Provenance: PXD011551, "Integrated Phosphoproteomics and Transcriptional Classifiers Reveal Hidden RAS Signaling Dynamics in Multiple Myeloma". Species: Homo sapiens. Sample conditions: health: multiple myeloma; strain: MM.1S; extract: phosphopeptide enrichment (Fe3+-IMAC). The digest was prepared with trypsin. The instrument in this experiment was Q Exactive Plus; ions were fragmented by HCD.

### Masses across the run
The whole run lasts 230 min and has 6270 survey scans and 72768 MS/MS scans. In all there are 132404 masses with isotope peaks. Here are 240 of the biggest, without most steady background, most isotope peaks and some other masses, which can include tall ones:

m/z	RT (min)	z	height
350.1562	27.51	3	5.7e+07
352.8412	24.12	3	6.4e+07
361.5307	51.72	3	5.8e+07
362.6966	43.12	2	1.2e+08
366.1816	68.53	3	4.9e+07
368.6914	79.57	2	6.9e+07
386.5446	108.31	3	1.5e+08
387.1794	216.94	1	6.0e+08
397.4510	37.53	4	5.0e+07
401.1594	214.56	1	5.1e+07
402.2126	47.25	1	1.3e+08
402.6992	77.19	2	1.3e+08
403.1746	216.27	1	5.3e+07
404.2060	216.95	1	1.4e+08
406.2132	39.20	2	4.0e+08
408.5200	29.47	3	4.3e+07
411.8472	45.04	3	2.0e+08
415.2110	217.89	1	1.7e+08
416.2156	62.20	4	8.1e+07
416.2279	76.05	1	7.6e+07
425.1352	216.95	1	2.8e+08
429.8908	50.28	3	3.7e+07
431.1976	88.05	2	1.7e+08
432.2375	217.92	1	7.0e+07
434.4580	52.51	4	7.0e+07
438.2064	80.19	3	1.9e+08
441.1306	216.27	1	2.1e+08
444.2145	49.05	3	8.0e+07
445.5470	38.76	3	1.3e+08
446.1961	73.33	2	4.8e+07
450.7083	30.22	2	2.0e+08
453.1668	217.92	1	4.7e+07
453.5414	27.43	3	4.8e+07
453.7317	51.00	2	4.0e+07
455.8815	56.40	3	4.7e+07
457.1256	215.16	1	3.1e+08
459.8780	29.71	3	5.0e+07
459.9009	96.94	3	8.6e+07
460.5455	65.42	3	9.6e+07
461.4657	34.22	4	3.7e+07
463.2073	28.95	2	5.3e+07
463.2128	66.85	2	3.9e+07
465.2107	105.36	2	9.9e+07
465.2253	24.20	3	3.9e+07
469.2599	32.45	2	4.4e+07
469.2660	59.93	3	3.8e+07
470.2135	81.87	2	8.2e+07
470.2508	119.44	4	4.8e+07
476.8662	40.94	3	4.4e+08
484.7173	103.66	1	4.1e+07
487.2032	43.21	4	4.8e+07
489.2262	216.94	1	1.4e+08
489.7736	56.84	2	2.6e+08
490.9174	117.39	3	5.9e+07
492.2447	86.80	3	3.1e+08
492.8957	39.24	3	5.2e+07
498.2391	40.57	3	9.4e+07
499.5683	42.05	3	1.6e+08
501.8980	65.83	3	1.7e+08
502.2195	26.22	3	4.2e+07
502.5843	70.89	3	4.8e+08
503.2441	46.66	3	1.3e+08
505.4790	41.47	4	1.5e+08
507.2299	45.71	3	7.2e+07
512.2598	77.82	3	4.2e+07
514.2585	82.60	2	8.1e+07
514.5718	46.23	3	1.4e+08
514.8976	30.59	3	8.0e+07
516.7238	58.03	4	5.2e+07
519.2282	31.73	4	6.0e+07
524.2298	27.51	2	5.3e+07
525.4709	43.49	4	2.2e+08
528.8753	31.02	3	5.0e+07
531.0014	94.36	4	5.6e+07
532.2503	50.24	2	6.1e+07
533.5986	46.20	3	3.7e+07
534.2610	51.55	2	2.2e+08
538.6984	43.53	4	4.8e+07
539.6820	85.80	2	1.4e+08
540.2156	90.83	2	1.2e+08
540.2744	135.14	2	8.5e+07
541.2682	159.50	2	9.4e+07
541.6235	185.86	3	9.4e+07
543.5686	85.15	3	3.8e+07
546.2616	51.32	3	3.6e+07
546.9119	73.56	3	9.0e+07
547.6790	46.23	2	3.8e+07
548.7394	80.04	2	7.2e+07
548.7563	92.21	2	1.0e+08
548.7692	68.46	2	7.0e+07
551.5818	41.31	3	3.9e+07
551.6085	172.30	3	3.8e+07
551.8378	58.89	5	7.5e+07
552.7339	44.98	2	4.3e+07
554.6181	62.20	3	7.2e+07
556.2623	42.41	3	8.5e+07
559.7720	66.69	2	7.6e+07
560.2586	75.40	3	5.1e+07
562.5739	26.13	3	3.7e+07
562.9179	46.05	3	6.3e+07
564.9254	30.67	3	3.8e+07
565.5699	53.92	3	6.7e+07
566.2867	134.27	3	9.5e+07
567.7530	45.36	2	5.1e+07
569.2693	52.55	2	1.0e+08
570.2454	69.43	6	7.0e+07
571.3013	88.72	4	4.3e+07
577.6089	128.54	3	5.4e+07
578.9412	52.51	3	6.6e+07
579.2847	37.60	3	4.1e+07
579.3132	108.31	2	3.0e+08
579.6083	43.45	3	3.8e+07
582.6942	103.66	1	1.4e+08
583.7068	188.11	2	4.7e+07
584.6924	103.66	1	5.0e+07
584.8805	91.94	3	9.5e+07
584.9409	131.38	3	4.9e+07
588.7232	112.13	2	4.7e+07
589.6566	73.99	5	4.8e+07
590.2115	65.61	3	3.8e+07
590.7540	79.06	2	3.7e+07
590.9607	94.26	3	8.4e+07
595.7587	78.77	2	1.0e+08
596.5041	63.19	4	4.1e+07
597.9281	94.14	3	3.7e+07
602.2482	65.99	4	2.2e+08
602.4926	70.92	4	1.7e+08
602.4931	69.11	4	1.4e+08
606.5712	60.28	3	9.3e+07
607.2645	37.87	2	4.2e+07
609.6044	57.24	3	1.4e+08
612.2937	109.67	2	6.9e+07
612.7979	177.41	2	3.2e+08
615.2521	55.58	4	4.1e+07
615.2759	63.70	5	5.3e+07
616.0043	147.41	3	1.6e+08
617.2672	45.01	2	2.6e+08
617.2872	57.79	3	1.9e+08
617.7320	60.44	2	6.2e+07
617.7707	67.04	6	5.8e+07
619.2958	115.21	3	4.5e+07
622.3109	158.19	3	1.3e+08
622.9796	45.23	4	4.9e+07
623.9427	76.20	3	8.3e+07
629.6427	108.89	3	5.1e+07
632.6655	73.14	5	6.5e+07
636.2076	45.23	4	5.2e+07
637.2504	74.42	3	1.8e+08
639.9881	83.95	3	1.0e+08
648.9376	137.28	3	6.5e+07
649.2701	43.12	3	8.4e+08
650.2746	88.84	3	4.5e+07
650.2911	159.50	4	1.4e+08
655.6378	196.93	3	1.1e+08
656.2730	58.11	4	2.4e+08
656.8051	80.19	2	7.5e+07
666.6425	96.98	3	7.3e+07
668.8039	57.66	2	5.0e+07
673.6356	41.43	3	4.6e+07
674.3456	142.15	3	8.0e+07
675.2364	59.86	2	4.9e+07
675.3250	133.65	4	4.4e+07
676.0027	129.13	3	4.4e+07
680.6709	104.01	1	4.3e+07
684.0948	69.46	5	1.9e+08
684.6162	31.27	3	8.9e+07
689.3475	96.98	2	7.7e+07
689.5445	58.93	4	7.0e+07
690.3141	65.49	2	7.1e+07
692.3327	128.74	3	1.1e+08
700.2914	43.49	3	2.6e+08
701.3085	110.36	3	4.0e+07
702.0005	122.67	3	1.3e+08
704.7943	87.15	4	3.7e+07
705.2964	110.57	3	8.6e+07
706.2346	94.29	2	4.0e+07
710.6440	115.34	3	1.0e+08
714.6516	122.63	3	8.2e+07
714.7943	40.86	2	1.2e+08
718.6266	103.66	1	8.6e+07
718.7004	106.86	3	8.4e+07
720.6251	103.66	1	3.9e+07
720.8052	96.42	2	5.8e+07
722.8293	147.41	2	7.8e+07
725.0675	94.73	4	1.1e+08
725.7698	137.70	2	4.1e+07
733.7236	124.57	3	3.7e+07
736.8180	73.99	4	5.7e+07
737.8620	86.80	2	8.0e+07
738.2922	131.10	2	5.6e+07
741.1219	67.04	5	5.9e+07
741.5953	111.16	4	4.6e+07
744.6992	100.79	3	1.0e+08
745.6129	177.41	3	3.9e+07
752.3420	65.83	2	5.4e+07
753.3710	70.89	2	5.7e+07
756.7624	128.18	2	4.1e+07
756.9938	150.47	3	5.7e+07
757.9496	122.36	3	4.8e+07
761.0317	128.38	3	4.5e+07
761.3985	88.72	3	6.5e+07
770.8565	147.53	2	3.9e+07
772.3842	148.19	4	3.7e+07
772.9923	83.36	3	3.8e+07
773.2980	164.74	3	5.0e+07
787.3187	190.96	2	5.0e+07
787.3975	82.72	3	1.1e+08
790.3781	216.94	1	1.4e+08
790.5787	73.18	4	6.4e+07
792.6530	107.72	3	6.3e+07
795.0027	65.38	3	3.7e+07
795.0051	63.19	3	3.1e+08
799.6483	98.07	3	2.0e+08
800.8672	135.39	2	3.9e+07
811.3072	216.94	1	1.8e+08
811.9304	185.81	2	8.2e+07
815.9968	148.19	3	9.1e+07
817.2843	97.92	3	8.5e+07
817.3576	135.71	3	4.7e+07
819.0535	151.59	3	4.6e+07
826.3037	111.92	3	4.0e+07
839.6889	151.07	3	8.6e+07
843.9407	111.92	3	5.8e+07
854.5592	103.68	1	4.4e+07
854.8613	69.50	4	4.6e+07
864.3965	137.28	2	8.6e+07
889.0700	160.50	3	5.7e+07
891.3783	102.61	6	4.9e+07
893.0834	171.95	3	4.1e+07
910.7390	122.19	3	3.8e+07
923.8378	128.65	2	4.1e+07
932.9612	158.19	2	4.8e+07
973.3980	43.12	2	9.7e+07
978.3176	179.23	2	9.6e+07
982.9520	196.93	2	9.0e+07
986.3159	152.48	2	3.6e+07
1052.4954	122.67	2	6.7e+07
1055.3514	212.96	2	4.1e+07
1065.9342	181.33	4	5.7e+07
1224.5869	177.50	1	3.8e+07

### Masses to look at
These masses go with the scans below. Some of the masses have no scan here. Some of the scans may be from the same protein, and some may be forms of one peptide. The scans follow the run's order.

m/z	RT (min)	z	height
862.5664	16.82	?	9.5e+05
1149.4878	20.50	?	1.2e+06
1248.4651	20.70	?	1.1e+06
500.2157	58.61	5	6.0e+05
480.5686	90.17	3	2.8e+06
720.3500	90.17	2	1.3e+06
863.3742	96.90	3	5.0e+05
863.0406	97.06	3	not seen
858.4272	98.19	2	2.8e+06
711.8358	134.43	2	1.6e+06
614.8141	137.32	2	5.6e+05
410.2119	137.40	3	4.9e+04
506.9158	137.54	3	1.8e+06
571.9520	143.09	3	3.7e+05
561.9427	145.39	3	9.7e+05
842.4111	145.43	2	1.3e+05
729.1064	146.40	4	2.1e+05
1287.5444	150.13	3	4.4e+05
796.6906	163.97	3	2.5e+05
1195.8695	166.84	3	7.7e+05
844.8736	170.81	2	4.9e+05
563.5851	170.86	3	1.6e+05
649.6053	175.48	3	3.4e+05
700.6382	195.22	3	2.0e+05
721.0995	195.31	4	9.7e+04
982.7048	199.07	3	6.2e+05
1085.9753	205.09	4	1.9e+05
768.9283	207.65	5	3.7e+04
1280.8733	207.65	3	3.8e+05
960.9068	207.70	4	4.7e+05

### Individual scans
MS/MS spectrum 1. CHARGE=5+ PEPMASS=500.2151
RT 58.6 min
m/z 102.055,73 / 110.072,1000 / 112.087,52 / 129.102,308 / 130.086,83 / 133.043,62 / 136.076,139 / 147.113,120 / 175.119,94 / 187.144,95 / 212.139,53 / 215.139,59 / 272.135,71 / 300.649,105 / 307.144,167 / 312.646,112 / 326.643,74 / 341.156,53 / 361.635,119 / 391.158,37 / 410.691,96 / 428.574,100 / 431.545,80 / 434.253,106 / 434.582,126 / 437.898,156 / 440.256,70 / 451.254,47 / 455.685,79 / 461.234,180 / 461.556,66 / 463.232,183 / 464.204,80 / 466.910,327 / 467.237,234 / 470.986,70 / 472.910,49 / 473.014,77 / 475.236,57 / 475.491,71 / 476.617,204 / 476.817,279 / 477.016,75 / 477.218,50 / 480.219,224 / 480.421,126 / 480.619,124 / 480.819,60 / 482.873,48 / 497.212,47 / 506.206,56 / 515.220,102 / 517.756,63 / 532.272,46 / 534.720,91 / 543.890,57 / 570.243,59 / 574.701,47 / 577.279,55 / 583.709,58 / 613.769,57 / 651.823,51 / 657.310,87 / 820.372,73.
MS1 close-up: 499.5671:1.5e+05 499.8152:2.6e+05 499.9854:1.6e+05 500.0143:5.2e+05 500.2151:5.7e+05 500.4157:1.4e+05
Suggested sequence: RDS(ph)SSHEETGASHTLYGHGVC(cam)K picked at isotope +2, 50%; or RDSSS(ph)HEETGASHTLYGHGVC(cam)K picked at isotope +2, 25%; or RDSS(ph)SHEETGASHTLYGHGVC(cam)K picked at isotope +2, 20%
The site of the modification is ambiguous.
Assigned peaks, taking the likeliest candidate:
102.055: imm(E)
110.072: imm(H)
112.087: imm(R-NH3)
129.102: y1-H2O+
130.086: y1-NH3+
133.043: imm(C(cam))
136.076: imm(Y)
147.113: y1+
187.144: internal-TL-CO
215.139: internal-TL
272.135: b2+
300.649: y5++
307.144: y2+
326.643: b6-H3PO4++
341.156: b3-H3PO4+
391.158: b7-H3PO4++
410.691: y7++
455.685: b8-H3PO4++
463.232: y4+
467.237: y8++
480.219: prec-H3PO4^5
480.421: prec-H3PO4^5 isotope
480.619: prec-H3PO4^5 2nd isotope
480.819: prec-H3PO4^5 3rd isotope
506.206: b9-H3PO4++
515.220: b5-H3PO4+
517.756: y9++
534.720: b10-H3PO4++
570.243: b11-H3PO4++
574.701: b10-H2O++
577.279: y10-H2O++
583.709: b10++
657.310: y6+
820.372: y7+

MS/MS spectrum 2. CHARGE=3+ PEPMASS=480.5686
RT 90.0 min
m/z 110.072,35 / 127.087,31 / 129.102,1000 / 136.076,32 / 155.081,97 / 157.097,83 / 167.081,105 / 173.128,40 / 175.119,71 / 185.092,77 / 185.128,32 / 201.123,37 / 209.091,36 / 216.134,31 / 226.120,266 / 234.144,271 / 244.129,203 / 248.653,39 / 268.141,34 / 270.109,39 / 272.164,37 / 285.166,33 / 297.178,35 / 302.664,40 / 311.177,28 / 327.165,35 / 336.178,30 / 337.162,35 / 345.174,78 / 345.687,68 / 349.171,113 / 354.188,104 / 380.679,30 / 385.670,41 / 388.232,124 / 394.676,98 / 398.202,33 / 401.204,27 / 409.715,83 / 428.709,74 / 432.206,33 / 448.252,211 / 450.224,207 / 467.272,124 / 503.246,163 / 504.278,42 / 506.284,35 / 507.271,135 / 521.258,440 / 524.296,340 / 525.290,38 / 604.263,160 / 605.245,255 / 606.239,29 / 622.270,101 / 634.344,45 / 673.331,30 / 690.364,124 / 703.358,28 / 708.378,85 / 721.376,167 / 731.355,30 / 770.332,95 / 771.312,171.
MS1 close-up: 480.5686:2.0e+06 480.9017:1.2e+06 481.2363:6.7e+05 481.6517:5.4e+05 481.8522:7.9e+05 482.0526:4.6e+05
Suggested sequence: QRS(ph)LGPSLATDKS, 99%
Assigned peaks:
127.087: internal-GP-CO
155.081: internal-GP
157.097: internal-PS-CO
167.081: internal-PS-H2O
173.128: internal-SL-CO
185.092: internal-PS
185.128: internal-LA
201.123: internal-SL
216.134: y2-H2O+
234.144: y2+
244.129: internal-DK
268.141: b2-NH3+
285.166: b2+
311.177: b6-H3PO4++
327.165: internal-TDK-H2O
345.174: internal-TDK
349.171: y3+
354.188: b3-H3PO4+
394.676: b7-H2O++
401.204: y8-NH3++
409.715: y8++
432.206: y4-H2O+
450.224: y4+
467.272: b4-H3PO4+
503.246: y5-H2O+
521.258: y5+
524.296: b5-H3PO4+
604.263: b5-H2O+
605.245: b5-NH3+
622.270: b5+
634.344: y6+
703.358: y7-H2O+
708.378: b7-H3PO4+
721.376: y7+

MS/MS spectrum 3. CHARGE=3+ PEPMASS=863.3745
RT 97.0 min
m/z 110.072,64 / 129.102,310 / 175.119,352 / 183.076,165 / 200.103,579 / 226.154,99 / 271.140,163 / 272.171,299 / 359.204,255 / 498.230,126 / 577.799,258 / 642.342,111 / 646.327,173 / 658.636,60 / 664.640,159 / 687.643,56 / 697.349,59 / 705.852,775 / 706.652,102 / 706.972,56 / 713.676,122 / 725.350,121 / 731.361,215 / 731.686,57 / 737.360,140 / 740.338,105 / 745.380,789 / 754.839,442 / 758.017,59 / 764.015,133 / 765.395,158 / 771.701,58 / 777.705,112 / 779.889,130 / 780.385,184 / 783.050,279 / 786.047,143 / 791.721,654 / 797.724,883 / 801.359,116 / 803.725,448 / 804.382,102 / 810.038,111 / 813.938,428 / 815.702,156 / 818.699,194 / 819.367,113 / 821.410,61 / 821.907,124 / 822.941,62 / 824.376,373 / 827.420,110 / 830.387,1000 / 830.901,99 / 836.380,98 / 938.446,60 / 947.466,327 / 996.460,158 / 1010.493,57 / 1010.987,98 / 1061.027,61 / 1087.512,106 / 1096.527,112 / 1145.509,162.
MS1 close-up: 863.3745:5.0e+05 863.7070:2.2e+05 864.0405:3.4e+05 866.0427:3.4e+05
Suggested sequence: AQATGS(ph)PHTS(ph)PTHGGGRPMPMPVR picked at isotope +1, 75%; or AQAT(ph)GSPHTS(ph)PTHGGGRPMPMPVR picked at isotope +1, 15%
The site of the modification is ambiguous.
Assigned peaks, taking the likeliest candidate:
110.072: imm(H)
175.119: y1+
183.076: b2-NH3+
200.103: b2+
271.140: b3+
498.230: b6-H3PO4+
577.799: y11++
646.327: y12++
745.380: y14++
779.889: y15-H3PO4++
780.385: y15-H3PO4++ isotope
827.420: y7+
830.387: prec-H3PO4+++
947.466: y18-H3PO4++
996.460: y18++

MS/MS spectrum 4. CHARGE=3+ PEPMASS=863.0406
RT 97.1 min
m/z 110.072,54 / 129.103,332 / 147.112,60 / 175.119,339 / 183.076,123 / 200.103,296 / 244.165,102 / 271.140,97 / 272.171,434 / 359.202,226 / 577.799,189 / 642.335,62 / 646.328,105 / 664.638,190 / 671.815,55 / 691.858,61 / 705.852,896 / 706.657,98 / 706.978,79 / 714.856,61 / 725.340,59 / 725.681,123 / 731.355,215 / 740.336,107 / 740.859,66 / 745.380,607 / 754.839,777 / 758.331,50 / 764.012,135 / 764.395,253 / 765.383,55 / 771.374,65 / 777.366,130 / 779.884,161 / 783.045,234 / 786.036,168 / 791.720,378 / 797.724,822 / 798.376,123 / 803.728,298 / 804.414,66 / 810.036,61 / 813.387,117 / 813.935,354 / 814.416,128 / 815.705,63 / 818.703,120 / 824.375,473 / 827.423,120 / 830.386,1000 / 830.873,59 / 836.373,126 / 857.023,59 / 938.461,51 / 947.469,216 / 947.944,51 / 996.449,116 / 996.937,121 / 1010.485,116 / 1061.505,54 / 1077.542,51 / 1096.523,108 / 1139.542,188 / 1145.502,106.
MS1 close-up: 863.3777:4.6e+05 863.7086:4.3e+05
Suggested sequence: AQATGS(ph)PHTS(ph)PTHGGGRPMPMPVR, 70%; or AQAT(ph)GSPHTS(ph)PTHGGGRPMPMPVR, 20%
The site of the modification is ambiguous.
Assigned peaks, taking the likeliest candidate:
110.072: imm(H)
175.119: y1+
183.076: b2-NH3+
200.103: b2+
271.140: b3+
577.799: y11++
646.328: y12++
745.380: y14++
779.884: y15-H3PO4++
827.423: y7+
830.386: prec-H3PO4+++
947.469: y18-H3PO4++
947.944: y17++
996.449: y18++

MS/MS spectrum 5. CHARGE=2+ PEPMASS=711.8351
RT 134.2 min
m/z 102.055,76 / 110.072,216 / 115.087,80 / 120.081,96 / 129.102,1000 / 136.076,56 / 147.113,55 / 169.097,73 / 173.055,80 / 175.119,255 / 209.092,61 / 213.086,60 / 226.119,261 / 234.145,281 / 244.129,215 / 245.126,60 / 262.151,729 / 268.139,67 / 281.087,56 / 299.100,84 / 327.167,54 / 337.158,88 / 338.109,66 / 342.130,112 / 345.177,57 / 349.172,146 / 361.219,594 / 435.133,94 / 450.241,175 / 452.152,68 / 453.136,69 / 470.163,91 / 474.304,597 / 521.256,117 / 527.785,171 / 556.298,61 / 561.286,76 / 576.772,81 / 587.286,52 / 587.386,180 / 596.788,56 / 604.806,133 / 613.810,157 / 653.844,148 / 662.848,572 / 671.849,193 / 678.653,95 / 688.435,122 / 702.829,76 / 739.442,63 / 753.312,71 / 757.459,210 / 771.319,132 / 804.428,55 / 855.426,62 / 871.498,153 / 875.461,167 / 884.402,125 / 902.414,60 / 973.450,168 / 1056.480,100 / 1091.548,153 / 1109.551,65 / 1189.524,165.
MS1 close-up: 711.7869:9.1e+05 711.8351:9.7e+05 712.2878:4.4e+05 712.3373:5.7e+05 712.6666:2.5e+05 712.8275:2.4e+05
Relative to scan 2, the neutral mass is about 17.03 Da lighter. Recurring here: that scan's y2+, y3+ and y5+. Moved by the same mass: scan 2's b2+ to 268.139.
Suggested sequence: (pyro)-QRS(ph)LGPSLATDKS, 95%
Assigned peaks:
234.145: y2+
268.139: b2+
327.167: internal-TDK-H2O
337.158: b3-H3PO4+
338.109: internal-S(ph)LG
345.177: internal-TDK
349.172: y3+
450.241: b4-H3PO4+
521.256: y5+
662.848: prec-H3PO4++
702.829: prec-H2O++
771.319: b7-H2O+
884.402: b8-H2O+
902.414: b8+
973.450: b9+
1056.480: b10-H2O+
1091.548: b11-H3PO4+
1189.524: b11+

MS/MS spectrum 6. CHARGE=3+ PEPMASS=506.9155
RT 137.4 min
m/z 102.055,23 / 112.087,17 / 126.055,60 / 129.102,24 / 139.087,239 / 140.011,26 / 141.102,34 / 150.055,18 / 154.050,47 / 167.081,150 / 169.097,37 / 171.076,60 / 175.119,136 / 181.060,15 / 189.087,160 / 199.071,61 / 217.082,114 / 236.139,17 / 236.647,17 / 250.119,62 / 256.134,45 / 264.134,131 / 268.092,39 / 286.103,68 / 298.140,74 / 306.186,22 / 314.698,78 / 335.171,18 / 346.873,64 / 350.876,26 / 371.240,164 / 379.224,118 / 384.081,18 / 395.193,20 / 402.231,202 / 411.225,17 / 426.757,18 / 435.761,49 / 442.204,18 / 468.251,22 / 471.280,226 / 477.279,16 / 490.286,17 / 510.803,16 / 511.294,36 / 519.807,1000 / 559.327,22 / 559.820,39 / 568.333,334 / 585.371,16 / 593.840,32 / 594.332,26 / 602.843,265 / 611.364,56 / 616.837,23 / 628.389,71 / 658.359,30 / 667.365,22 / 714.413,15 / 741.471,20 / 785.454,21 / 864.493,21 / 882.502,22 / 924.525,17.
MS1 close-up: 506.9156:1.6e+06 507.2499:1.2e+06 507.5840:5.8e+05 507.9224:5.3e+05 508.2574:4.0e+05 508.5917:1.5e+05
Suggested sequence: SES(ph)PPAELPSLRR, 99%
Assigned peaks:
102.055: imm(E)
112.087: imm(R-NH3)
141.102: internal-PA-CO
169.097: internal-PA
175.119: y1+
189.087: a2+
199.071: b2-H2O+
217.082: b2+
286.103: b3-H3PO4+
298.140: internal-PAE
306.186: y5-NH3++
314.698: y5++
371.240: y6++
379.224: y10+++
384.081: b3+
395.193: internal-PPAE
411.225: internal-PAEL
426.757: y7-H2O++
435.761: y7++
471.280: y8++
510.803: y9-H2O++
511.294: y9-NH3++
519.807: y9++
559.327: y10-H2O++
559.820: y10-NH3++
568.333: y10++
602.843: y11-H3PO4++
611.364: y5-NH3+
628.389: y5+
667.365: y12-H3PO4++
741.471: y6+
924.525: y8-NH3+

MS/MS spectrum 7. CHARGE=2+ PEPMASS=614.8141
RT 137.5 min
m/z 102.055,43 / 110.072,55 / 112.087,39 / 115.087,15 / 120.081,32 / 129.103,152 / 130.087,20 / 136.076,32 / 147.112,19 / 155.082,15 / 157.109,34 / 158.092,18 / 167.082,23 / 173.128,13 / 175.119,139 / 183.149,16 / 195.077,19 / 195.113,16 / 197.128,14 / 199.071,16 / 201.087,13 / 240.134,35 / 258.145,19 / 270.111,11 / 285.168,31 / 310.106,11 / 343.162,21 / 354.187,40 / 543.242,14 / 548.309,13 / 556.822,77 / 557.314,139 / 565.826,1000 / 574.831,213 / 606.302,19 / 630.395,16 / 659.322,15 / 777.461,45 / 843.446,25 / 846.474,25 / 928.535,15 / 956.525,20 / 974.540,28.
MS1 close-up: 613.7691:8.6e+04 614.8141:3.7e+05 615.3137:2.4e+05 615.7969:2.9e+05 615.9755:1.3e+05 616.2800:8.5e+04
Suggested sequence: RQS(ph)FASLALR, 99%
Assigned peaks:
112.087: imm(R-NH3)
120.081: imm(F)
157.109: y1-H2O+
158.092: y1-NH3+
175.119: y1+
285.168: b2+
354.187: b3-H3PO4+
565.826: prec-H3PO4++
606.302: prec-NH3++
630.395: y6+
659.322: b6-H3PO4+
777.461: y7+
843.446: b8-H3PO4+
846.474: y8-H3PO4+
956.525: b9-H3PO4+
974.540: y9-H3PO4+

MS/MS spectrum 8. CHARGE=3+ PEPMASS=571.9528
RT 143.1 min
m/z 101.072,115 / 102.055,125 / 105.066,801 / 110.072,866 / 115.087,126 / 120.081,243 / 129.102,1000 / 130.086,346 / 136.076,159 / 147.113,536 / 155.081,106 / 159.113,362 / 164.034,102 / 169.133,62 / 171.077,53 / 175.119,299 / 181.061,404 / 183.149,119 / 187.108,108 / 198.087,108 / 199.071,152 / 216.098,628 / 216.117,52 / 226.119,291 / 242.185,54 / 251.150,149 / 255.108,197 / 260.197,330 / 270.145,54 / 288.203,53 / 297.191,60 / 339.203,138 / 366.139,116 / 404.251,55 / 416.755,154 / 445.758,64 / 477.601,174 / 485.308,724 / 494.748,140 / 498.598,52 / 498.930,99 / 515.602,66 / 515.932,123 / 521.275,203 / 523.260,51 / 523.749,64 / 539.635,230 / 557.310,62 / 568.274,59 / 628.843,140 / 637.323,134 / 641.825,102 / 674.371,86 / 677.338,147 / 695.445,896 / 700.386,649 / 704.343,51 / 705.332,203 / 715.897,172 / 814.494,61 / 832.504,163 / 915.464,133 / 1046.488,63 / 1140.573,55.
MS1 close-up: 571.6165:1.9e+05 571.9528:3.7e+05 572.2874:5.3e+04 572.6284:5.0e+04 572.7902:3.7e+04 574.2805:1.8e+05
Suggested sequence: SQGS(ph)QAELHPLPQLK picked at isotope +1, 90%
Assigned peaks:
101.072: imm(Q)
102.055: imm(E)
110.072: imm(H)
129.102: y1-H2O+
130.086: y1-NH3+
147.113: y1+
198.087: b2-H2O+
199.071: b2-NH3+
216.098: b2+
226.119: internal-PQ
242.185: y2-H2O+
251.150: internal-LH
255.108: b3-H2O+
260.197: y2+
339.203: internal-LPQ
416.755: y7++
485.308: y4+
695.445: y6+
700.386: y13-H3PO4++
832.504: y7+

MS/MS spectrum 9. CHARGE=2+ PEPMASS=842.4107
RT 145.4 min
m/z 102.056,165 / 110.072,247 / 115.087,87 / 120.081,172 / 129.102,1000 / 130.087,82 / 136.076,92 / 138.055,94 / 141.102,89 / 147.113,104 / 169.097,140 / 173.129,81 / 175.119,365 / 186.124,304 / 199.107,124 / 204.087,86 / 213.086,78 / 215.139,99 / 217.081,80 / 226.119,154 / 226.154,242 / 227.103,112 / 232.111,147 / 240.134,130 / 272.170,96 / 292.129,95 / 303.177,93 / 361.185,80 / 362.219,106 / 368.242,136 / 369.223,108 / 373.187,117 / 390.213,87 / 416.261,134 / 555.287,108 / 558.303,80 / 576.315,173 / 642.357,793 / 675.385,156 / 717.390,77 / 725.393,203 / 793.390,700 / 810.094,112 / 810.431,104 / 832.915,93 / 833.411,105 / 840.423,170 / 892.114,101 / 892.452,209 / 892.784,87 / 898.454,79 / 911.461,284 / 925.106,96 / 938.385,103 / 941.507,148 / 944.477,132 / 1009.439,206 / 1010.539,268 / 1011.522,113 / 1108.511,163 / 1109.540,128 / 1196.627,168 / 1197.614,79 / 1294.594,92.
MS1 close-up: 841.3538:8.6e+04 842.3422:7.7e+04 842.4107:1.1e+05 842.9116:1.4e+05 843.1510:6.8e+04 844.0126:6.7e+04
Suggested sequence: GKGFSVVADT(ph)PELQR, 99%
Assigned peaks:
102.056: imm(E)
120.081: imm(F)
169.097: b2-NH3+
175.119: y1+
186.124: b2+
199.107: internal-PE-CO
226.119: b3-NH3+
227.103: internal-PE
292.129: internal-GFS
303.177: y2+
362.219: a4+
373.187: b4-NH3+
390.213: b4+
416.261: y3+
558.303: b6-H2O+
576.315: b6+
642.357: y5+
675.385: b7+
725.393: y6-H3PO4+
833.411: prec-H2O++
840.423: y7-H3PO4+
911.461: y8-H3PO4+
938.385: y7+
944.477: b10-H3PO4+
1009.439: y8+
1010.539: y9-H3PO4+
1108.511: y9+
1196.627: y11-H3PO4+
1294.594: y11+

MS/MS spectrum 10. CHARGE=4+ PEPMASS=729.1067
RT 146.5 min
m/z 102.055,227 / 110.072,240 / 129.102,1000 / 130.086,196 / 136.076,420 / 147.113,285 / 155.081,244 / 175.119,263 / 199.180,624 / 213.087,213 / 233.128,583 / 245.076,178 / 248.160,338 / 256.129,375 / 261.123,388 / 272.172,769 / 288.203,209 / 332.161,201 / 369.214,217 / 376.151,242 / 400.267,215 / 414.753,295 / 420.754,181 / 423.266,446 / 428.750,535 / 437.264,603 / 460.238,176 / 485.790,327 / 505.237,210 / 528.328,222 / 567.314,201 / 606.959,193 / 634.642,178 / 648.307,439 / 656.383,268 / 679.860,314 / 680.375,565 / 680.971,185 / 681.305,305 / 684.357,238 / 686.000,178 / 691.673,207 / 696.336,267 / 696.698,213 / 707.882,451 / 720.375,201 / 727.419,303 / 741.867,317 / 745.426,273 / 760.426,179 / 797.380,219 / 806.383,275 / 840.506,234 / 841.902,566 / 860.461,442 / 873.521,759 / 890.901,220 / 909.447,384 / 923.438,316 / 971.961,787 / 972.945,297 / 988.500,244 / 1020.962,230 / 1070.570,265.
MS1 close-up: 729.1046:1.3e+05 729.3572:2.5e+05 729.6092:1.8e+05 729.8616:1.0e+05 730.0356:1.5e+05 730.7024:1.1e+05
Suggested sequence: KKKPDYLPYAEDES(ph)VDDLAQQKPR, 99%
Assigned peaks:
102.055: imm(E)
129.102: b2++
136.076: imm(Y)
175.119: y1+
213.087: internal-PD
233.128: internal-PY-CO
245.076: internal-ED
261.123: internal-PY
272.172: y2+
332.161: internal-PYA
376.151: internal-PDY
400.267: y3+
420.754: y7++
428.750: b7-NH3++
437.264: b7++
485.790: b8++
528.328: y4+
567.314: b9++
656.383: y5+
680.971: y17+++
681.305: y17+++ isotope
684.357: y12-H3PO4++
727.419: y6+
741.867: y13-H3PO4++
760.426: b6+
806.383: y14-H3PO4++
840.506: y7+
841.902: y15-H3PO4++
873.521: b7+
890.901: y15++
923.438: y16-H3PO4++
971.961: y17-H3PO4++
1020.962: y17++
1070.570: y9+

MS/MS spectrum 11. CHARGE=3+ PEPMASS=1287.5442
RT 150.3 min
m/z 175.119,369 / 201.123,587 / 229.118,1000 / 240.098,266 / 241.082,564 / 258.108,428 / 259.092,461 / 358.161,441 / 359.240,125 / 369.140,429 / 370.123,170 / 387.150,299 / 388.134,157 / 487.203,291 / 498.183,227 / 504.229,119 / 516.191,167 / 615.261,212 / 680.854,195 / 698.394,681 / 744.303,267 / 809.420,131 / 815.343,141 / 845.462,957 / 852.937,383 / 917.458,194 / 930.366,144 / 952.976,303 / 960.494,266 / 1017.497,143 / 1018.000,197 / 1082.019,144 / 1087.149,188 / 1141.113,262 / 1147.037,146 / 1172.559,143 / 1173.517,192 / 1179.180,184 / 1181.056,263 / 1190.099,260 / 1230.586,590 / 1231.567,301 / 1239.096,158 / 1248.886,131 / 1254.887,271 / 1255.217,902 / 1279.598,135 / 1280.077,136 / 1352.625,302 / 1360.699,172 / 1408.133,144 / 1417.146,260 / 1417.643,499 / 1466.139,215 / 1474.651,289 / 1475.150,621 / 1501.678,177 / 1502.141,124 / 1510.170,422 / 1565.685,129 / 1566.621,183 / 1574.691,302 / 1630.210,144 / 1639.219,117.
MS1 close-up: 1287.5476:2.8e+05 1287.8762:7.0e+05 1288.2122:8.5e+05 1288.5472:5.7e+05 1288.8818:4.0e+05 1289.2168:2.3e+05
Suggested sequence: VEEEQEADEEDVS(ph)EEEAESKEGTNKDFPQNAIR, 99%
Assigned peaks:
175.119: y1+
201.123: a2+
229.118: b2+
240.098: internal-EQ-H2O
241.082: internal-EE-H2O
258.108: internal-EQ
259.092: internal-EE
358.161: b3+
359.240: y3+
369.140: internal-EEQ-H2O
370.123: internal-EEE-H2O
387.150: internal-EEQ
388.134: internal-EEE
487.203: b4+
516.191: internal-EEEQ
615.261: b5+
680.854: y12++
698.394: y6+
744.303: b6+
809.420: y14++
815.343: b7+
845.462: y7+
852.937: y15++
917.458: y16++
930.366: b8+
952.976: y17++
960.494: y8+
1017.497: y18++
1018.000: y18++ isotope
1082.019: y19++
1181.056: y21-H3PO4++
1230.586: y22-H3PO4++
1254.887: prec-H3PO4+++
1255.217: prec-H3PO4+++ isotope
1352.625: y24-H3PO4++
1360.699: y12+
1417.146: y25-H3PO4++
1417.643: y25-H3PO4++ isotope
1466.139: y25++
1474.651: y26-H3PO4++
1475.150: y26-H3PO4++ isotope
1510.170: y27-H3PO4++
1574.691: y28-H3PO4++

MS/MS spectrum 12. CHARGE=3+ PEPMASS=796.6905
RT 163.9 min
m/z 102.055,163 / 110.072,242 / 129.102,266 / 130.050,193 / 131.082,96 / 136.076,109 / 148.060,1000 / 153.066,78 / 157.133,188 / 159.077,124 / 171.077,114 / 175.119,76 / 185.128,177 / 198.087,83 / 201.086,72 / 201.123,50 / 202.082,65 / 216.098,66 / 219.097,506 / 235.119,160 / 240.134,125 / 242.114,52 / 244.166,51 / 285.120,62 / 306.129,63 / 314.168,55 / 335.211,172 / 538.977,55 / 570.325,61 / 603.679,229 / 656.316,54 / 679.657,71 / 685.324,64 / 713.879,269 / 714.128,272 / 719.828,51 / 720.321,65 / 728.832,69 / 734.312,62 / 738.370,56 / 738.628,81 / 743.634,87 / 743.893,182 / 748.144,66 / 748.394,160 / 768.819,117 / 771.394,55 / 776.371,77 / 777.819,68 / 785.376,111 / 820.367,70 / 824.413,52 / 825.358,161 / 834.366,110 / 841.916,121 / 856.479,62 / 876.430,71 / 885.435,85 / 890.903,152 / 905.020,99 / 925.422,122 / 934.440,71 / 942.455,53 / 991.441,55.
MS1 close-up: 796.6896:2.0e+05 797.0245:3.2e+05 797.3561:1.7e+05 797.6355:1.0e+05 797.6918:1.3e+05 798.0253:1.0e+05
Suggested sequence: ALEKQNS(ph)AYNMHSILSNTSAE, 80%; or ALEKQNSAYNMHS(ph)ILSNTSAE, 20%
The site of the modification is ambiguous.
Assigned peaks, taking the likeliest candidate:
102.055: imm(E)
110.072: imm(H)
130.050: y1-H2O+
131.082: internal-SA-CO
136.076: imm(Y)
148.060: y1+
157.133: a2+
159.077: internal-SA
185.128: b2+
198.087: internal-NT-H2O
201.086: y2-H2O+
201.123: internal-SI
202.082: internal-SN
216.098: internal-NT
219.097: y2+
306.129: y3+
314.168: b3+
570.325: b5+
685.324: b12-H3PO4++
728.832: b13-H3PO4++
734.312: b12++
768.819: b13-H2O++
777.819: b13++
785.376: b14-H3PO4++
824.413: b8-H3PO4+
825.358: b14-H2O++
834.366: b14++
841.916: b15-H3PO4++
885.435: b16-H3PO4++
890.903: b15++
925.422: b16-H2O++
942.455: b17-H3PO4++
991.441: b17++

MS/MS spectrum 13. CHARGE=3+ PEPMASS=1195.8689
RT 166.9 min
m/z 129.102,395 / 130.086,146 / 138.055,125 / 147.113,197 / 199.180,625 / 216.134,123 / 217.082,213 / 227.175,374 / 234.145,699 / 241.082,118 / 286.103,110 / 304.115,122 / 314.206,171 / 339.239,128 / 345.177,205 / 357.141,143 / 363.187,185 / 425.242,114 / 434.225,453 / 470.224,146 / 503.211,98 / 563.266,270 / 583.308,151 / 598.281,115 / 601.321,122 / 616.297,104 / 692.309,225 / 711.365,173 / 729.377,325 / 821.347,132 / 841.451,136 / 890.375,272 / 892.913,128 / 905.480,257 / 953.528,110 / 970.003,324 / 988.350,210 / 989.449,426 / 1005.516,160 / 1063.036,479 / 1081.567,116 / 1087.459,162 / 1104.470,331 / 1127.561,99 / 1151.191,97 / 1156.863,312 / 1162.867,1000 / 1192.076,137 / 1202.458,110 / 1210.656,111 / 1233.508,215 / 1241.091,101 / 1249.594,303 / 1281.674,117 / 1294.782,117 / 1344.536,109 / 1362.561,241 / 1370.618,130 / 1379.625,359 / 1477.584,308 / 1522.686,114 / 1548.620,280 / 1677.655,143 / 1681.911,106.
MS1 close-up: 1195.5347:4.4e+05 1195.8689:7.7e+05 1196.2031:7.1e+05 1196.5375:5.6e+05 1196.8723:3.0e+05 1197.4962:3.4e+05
Suggested sequence: LLSESAQPLKKVEEEQEADEEDVS(ph)EEEAESK picked at isotope +1, 99%
Assigned peaks:
129.102: y1-H2O+
130.086: y1-NH3+
147.113: y1+
199.180: a2+
216.134: y2-H2O+
217.082: internal-SE
227.175: b2+
234.145: y2+
286.103: internal-SES-H2O
304.115: internal-SES
314.206: b3+
339.239: internal-PLK
345.177: y3-H2O+
363.187: y3+
425.242: b4-H2O+
434.225: y4+
563.266: y5+
583.308: b6-H2O+
601.321: b6+
692.309: y6+
711.365: b7-H2O+
729.377: b7+
821.347: y7+
841.451: b15++
890.375: y8-H3PO4+
905.480: b16++
970.003: b17++
988.350: y8+
989.449: y9-H3PO4+
1005.516: b18++
1063.036: b19++
1104.470: y10-H3PO4+
1127.561: b20++
1162.867: prec-H3PO4+++
1192.076: b21++
1202.458: y10+
1233.508: y11-H3PO4+
1241.091: b22-NH3++
1249.594: b22++
1294.782: b12+
1362.561: y12-H3PO4+
1379.625: y24-H3PO4++
1477.584: y13-H3PO4+
1522.686: y27-H3PO4++
1548.620: y14-H3PO4+
1677.655: y15-H3PO4+
1681.911: b15+

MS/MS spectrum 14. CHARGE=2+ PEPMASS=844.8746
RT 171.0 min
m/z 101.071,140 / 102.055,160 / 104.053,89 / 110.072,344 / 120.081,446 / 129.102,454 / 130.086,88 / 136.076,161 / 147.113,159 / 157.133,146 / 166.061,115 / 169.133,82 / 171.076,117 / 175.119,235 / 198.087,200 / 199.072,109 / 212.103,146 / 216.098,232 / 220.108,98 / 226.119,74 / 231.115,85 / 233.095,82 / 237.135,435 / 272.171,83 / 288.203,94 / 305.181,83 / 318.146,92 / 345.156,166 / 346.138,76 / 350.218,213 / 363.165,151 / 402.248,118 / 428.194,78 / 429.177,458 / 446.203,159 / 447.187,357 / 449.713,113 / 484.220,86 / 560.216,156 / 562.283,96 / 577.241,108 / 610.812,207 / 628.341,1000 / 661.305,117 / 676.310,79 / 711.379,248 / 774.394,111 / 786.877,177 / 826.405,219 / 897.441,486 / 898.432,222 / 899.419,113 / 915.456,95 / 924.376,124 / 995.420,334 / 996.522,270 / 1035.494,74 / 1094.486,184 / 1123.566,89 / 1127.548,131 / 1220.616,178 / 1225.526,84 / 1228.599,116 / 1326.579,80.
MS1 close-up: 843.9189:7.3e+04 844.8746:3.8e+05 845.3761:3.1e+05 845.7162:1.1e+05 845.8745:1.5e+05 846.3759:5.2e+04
Suggested sequence: QSFTMVADT(ph)PENLR, 99%
Assigned peaks:
101.071: a1+
102.055: imm(E)
104.053: imm(M)
120.081: imm(F)
175.119: y1+
198.087: b2-H2O+
199.072: b2-NH3+
216.098: b2+
231.115: internal-MV
233.095: internal-TM
288.203: y2+
345.156: b3-H2O+
346.138: b3-NH3+
363.165: b3+
402.248: y3+
446.203: b4-H2O+
447.187: b4-NH3+
577.241: b5-H2O+
628.341: y5+
676.310: b6-H2O+
711.379: y6-H3PO4+
826.405: y7-H3PO4+
897.441: y8-H3PO4+
924.376: y7+
995.420: y8+
1094.486: y9+
1127.548: y10-H3PO4+
1225.526: y10+
1228.599: y11-H3PO4+
1326.579: y11+

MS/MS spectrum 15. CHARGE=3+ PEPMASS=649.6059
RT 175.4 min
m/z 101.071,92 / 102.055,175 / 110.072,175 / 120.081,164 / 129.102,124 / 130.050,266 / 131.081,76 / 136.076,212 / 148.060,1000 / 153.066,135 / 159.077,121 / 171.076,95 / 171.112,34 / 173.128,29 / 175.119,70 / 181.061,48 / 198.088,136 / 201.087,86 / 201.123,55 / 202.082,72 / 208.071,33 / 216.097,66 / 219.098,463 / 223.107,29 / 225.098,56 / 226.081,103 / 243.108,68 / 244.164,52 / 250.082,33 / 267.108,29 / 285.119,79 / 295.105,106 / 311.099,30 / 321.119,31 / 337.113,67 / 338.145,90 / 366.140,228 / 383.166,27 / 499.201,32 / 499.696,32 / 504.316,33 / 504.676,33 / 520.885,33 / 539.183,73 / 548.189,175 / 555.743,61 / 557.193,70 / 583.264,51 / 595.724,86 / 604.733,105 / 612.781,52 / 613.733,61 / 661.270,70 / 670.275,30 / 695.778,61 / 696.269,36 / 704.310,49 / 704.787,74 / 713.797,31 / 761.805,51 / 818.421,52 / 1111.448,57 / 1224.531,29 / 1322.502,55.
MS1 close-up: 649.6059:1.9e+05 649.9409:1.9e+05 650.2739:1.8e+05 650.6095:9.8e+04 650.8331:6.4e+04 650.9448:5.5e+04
Suggested sequence: QNSAY(ph)NMHSILSNTSAE, 45%; or QNS(ph)AYNMHSILSNTSAE, 35%; or QNSAYNMHS(ph)ILSNTSAE, 10%
The site of the modification is ambiguous.
Assigned peaks, taking the likeliest candidate:
101.071: a1+
102.055: imm(E)
110.072: imm(H)
130.050: y1-H2O+
131.081: internal-SA-CO
136.076: imm(Y)
148.060: y1+
159.077: internal-SA
173.128: internal-SI-CO
198.088: internal-NT-H2O
201.087: y2-H2O+
201.123: internal-SI
202.082: internal-NS
216.097: internal-NT
219.098: y2+
225.098: b2-H2O+
226.081: b2-NH3+
243.108: b2+
383.166: b4-H2O+
504.676: b8-H2O++
548.189: b9-H2O++
557.193: b9++
604.733: b10-H2O++
613.733: b10++
661.270: b11-H2O++
670.275: b11++
704.310: y7-NH3+
704.787: b12-H2O++
713.797: b12++
761.805: b13-H2O++
1322.502: b11-NH3+

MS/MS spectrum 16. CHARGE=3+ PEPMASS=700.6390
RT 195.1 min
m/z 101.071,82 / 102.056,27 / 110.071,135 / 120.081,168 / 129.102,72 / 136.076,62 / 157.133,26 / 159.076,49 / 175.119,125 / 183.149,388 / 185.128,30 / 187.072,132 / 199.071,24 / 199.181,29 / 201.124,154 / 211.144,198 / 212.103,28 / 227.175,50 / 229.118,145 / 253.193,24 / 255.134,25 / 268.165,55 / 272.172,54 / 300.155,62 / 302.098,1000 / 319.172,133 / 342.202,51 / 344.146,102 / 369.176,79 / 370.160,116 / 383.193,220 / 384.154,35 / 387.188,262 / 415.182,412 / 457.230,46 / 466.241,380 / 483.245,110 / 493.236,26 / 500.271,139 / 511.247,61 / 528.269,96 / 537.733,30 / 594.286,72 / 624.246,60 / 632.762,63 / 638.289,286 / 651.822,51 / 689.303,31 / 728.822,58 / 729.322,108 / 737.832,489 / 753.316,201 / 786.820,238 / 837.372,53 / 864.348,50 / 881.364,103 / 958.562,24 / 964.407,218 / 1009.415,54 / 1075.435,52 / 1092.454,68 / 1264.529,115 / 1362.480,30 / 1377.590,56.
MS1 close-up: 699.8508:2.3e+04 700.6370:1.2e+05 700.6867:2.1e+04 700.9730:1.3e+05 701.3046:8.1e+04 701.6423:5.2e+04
Suggested sequence: ADDLLPLGDQT(ph)QDGDFGSR, 99%
Assigned peaks:
101.071: imm(Q)
120.081: imm(F)
159.076: a2+
175.119: y1+
183.149: internal-LP-CO
187.072: b2+
199.181: internal-LL-CO
201.124: internal-DL-CO
211.144: internal-LP
227.175: internal-LL
229.118: internal-DL
268.165: internal-PLG
302.098: b3+
319.172: y3+
342.202: internal-DLL
344.146: internal-DDL
383.193: internal-PLGD
387.188: a4+
415.182: b4+
457.230: internal-DDLL
466.241: y4+
500.271: a5+
511.247: internal-PLGDQ
528.269: b5+
632.762: y12-H3PO4++
638.289: y6+
689.303: y13-H3PO4++
737.832: y14-H3PO4++
753.316: y7+
786.820: y14++
864.348: y8-NH3+
964.407: y9-H3PO4+
1264.529: y12-H3PO4+
1377.590: y13-H3PO4+

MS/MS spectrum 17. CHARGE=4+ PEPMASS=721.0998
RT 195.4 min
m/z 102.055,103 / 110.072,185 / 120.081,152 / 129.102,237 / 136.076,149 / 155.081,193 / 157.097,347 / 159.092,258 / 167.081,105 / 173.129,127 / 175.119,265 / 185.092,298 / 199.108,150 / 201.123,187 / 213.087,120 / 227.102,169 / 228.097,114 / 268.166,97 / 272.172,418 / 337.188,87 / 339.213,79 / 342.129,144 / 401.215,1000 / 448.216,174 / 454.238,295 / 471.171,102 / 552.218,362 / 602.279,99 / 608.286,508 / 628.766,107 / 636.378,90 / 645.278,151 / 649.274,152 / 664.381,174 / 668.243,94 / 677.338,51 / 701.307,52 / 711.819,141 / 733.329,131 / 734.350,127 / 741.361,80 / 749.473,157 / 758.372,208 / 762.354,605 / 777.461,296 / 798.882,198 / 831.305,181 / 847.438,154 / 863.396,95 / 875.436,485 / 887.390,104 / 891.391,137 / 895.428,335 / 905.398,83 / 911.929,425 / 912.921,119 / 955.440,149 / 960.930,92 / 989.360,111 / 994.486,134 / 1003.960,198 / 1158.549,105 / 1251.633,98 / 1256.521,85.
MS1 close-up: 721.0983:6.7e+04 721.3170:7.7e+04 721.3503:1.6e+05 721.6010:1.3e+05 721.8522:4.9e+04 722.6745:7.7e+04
Suggested sequence: RLS(ph)DPLLPSPEDETGSLVHLEDPER, 99%
Assigned peaks:
102.055: imm(E)
110.072: imm(H)
157.097: internal-PS-CO
167.081: internal-PS-H2O
173.129: internal-SL-CO
175.119: y1+
185.092: internal-PS
199.108: internal-PE-CO
201.123: internal-SL
213.087: internal-DP
227.102: internal-PE
339.213: b3-H3PO4+
342.129: internal-PED
401.215: y3+
448.216: y7++
454.238: b4-H3PO4+
471.171: internal-PEDE
552.218: b4+
608.286: y16+++
645.278: y5+
649.274: b5+
664.381: b6-H3PO4+
741.361: y13++
758.372: y6+
762.354: b6+
777.461: b7-H3PO4+
798.882: y14++
847.438: a7+
863.396: y15++
875.436: b7+
895.428: y7+
911.929: y16++
955.440: y17++
994.486: y8+
1003.960: y18++
1251.633: y11+

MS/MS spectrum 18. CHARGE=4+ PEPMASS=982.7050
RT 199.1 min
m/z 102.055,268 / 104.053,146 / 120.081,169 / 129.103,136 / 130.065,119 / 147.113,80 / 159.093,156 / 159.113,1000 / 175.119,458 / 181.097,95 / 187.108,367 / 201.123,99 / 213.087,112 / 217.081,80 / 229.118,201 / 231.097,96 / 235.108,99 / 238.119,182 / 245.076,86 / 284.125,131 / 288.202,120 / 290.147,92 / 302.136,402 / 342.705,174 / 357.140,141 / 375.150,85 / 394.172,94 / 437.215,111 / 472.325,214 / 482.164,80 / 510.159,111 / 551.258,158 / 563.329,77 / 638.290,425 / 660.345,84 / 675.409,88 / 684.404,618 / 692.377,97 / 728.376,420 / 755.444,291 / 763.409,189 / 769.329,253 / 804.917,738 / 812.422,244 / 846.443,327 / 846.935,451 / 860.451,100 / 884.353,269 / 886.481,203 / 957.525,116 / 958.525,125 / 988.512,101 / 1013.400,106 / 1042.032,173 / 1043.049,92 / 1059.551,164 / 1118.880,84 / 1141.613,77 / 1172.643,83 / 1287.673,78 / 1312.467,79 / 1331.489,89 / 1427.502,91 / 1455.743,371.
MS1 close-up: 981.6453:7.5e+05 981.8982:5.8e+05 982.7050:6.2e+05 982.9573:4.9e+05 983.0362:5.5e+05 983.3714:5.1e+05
Suggested sequence: ESSAVPARS(ph)LSSS(ph)PQAQPPRPAELSDEEVAELFQR picked at isotope +2, 20%; or ESSAVPARSLS(ph)SS(ph)PQAQPPRPAELSDEEVAELFQR picked at isotope +2, 10%; or ESSAVPARSLSS(ph)S(ph)PQAQPPRPAELSDEEVAELFQR picked at isotope +2, 5%; or other, 65%
The site of the modification is ambiguous.
Assigned peaks, taking the likeliest candidate:
102.055: a1+
120.081: imm(F)
175.119: y1+
217.081: b2+
357.140: b4-H2O+
375.150: b4+
563.329: y4+
692.377: y5+
763.409: y6+
1042.032: y18++

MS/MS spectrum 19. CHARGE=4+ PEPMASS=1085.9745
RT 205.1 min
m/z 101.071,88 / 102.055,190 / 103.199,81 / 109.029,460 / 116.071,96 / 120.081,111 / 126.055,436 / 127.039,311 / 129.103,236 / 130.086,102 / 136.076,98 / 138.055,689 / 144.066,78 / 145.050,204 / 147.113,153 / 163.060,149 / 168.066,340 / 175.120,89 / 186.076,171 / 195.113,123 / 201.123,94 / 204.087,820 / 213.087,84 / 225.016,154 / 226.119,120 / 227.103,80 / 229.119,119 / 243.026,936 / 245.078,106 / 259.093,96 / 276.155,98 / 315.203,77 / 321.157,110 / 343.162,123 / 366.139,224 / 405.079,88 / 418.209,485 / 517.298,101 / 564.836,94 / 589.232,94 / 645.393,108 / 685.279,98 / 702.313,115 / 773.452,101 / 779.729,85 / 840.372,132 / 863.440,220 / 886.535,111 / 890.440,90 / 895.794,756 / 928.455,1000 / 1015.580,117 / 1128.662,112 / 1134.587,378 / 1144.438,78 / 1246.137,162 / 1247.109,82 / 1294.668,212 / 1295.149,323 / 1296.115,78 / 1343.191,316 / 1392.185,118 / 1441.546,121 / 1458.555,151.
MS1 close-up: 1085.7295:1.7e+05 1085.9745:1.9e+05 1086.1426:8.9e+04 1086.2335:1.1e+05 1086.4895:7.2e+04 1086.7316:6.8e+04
Suggested sequence: VENMDIS(ph)DEEEGGAPPPGS(ph)PQVLEEDEAELELQKQLEK picked at isotope +2, 90%
Assigned peaks:
101.071: imm(Q)
102.055: imm(E)
129.103: y1-H2O+
130.086: y1-NH3+
147.113: y1+
201.123: a2+
226.119: internal-GAP
229.119: b2+
276.155: y2+
343.162: b3+
517.298: y4+
564.836: y9++
589.232: b5+
645.393: y5+
702.313: b6+
773.452: y6+
886.535: y7+
928.455: y24+++
1015.580: y8+
1128.662: y9+
1134.587: y19++
1144.438: b10-H3PO4+
1246.137: y22-H3PO4++
1294.668: y23-H3PO4++
1343.191: y24-H3PO4++
1392.185: y24++

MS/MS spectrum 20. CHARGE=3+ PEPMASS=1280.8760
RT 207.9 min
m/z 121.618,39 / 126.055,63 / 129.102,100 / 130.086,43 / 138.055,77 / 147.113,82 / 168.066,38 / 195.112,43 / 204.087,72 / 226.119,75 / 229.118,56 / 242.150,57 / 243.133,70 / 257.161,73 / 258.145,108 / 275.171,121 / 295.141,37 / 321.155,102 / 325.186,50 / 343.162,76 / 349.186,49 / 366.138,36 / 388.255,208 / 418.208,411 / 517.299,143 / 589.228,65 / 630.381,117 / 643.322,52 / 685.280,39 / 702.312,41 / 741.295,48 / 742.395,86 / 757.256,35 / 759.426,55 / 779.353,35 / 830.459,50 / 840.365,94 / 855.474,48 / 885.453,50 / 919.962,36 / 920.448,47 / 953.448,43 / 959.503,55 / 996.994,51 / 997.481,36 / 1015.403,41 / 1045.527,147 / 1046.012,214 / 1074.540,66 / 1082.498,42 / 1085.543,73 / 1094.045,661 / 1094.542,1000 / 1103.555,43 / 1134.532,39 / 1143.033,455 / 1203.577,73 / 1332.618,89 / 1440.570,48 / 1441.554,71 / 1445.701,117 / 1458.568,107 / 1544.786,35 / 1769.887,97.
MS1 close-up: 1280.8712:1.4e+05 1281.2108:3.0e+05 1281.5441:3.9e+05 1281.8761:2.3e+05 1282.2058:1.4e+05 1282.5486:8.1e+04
Suggested sequence: VENMDIS(ph)DEEEGGAPPPGS(ph)PQVLEEDEAELELQK, 99%
Assigned peaks:
129.102: y1-H2O+
130.086: y1-NH3+
147.113: y1+
195.112: internal-PP
226.119: internal-PQ
229.118: b2+
242.150: internal-LQ
243.133: internal-LE
257.161: y2-H2O+
258.145: y2-NH3+
275.171: y2+
325.186: internal-PQV
343.162: b3+
349.186: internal-PPPG
388.255: y3+
517.299: y4+
589.228: b5+
630.381: y5+
685.280: b6-NH3+
702.312: b6+
742.395: y6-NH3+
759.426: y6+
830.459: y7+
885.453: y15++
919.962: y16-H3PO4++
959.503: y8+
996.994: y18-H3PO4++
1015.403: b9-H3PO4+
1045.527: y19-H3PO4++
1074.540: y9+
1094.045: y20-H3PO4++
1094.542: y20-H3PO4++ isotope
1134.532: y20-NH3++
1143.033: y20++
1203.577: y10+
1332.618: y11+
1445.701: y12+
1458.568: b14-H3PO4+
1544.786: y13+
1769.887: y15+

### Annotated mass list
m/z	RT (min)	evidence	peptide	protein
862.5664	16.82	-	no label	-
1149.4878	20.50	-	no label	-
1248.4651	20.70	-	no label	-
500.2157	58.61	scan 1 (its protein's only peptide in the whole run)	RDS(ph)SSHEETGASHTLYGHGVC(cam)K picked at isotope +2 (site uncertain)	FOXP2 (rests on one peptide)
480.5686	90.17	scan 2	QRS(ph)LGPSLATDKS	TMX1
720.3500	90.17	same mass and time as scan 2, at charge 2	QRS(ph)LGPSLATDKS	TMX1
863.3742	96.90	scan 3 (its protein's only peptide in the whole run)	AQATGS(ph)PHTS(ph)PTHGGGRPMPMPVR picked at isotope +1 (site uncertain)	DTNB (rests on one peptide)
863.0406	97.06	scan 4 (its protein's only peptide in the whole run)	AQATGS(ph)PHTS(ph)PTHGGGRPMPMPVR (site uncertain)	DTNB (rests on one peptide)
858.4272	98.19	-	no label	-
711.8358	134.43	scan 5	(pyro)-QRS(ph)LGPSLATDKS	TMX1
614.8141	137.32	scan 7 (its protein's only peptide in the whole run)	RQS(ph)FASLALR	ANK3 (rests on one peptide)
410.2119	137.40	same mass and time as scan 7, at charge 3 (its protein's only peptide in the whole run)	RQS(ph)FASLALR	ANK3 (rests on one peptide)
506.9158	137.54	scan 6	SES(ph)PPAELPSLRR	TRIP12
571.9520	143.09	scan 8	SQGS(ph)QAELHPLPQLK picked at isotope +1	PPP2R5A
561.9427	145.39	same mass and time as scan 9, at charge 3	GKGFSVVADT(ph)PELQR	LASP1
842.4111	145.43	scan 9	GKGFSVVADT(ph)PELQR	LASP1
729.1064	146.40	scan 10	KKKPDYLPYAEDES(ph)VDDLAQQKPR	SART1
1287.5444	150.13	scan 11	VEEEQEADEEDVS(ph)EEEAESKEGTNKDFPQNAIR	TMX1
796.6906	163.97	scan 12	ALEKQNS(ph)AYNMHSILSNTSAE (site uncertain)	PPP2R5A
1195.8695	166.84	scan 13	LLSESAQPLKKVEEEQEADEEDVS(ph)EEEAESK picked at isotope +1	TMX1
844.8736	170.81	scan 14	QSFTMVADT(ph)PENLR	LASP1
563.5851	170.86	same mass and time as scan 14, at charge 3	QSFTMVADT(ph)PENLR	LASP1
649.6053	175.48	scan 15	QNSAY(ph)NMHSILSNTSAE (site uncertain)	PPP2R5A
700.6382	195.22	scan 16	ADDLLPLGDQT(ph)QDGDFGSR	SART1
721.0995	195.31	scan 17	RLS(ph)DPLLPSPEDETGSLVHLEDPER	SSH1
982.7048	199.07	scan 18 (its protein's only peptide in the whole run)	ESSAVPARS(ph)LSSS(ph)PQAQPPRPAELSDEEVAELFQR picked at isotope +2 (only a guess)	GRIPAP1, if the peptide is right (rests on one peptide)
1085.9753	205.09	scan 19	VENMDIS(ph)DEEEGGAPPPGS(ph)PQVLEEDEAELELQKQLEK picked at isotope +2	SART1
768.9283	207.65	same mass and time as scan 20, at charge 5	VENMDIS(ph)DEEEGGAPPPGS(ph)PQVLEEDEAELELQK	SART1
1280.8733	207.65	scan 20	VENMDIS(ph)DEEEGGAPPPGS(ph)PQVLEEDEAELELQK	SART1
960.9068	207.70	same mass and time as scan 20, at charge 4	VENMDIS(ph)DEEEGGAPPPGS(ph)PQVLEEDEAELELQK	SART1

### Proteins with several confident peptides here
- Scans 2, 5, 11 and 13: 3 peptides of Thioredoxin-related transmembrane protein 1 (TMX1, Q9H3N1). These scans cover residues 224-280 of its 280 residues.
- Scans 8, 12 and 15: 3 peptides of Serine/threonine-protein phosphatase 2A 56 kDa regulatory subunit alpha isoform (PPP2R5A, Q15172). These scans cover residues 46-60 and 466-486 of its 486 residues.
- Scans 9 and 14: 2 peptides of LIM and SH3 domain protein 1 (LASP1, Q14847). These scans cover residues 60-73 and 95-109 of its 261 residues.
- Scans 10, 16, 19 and 20: 4 peptides of U4/U6.U5 tri-snRNP-associated protein 1 (SART1, O43290). These scans cover residues 308-331, 420-438 and 468-505 of its 800 residues.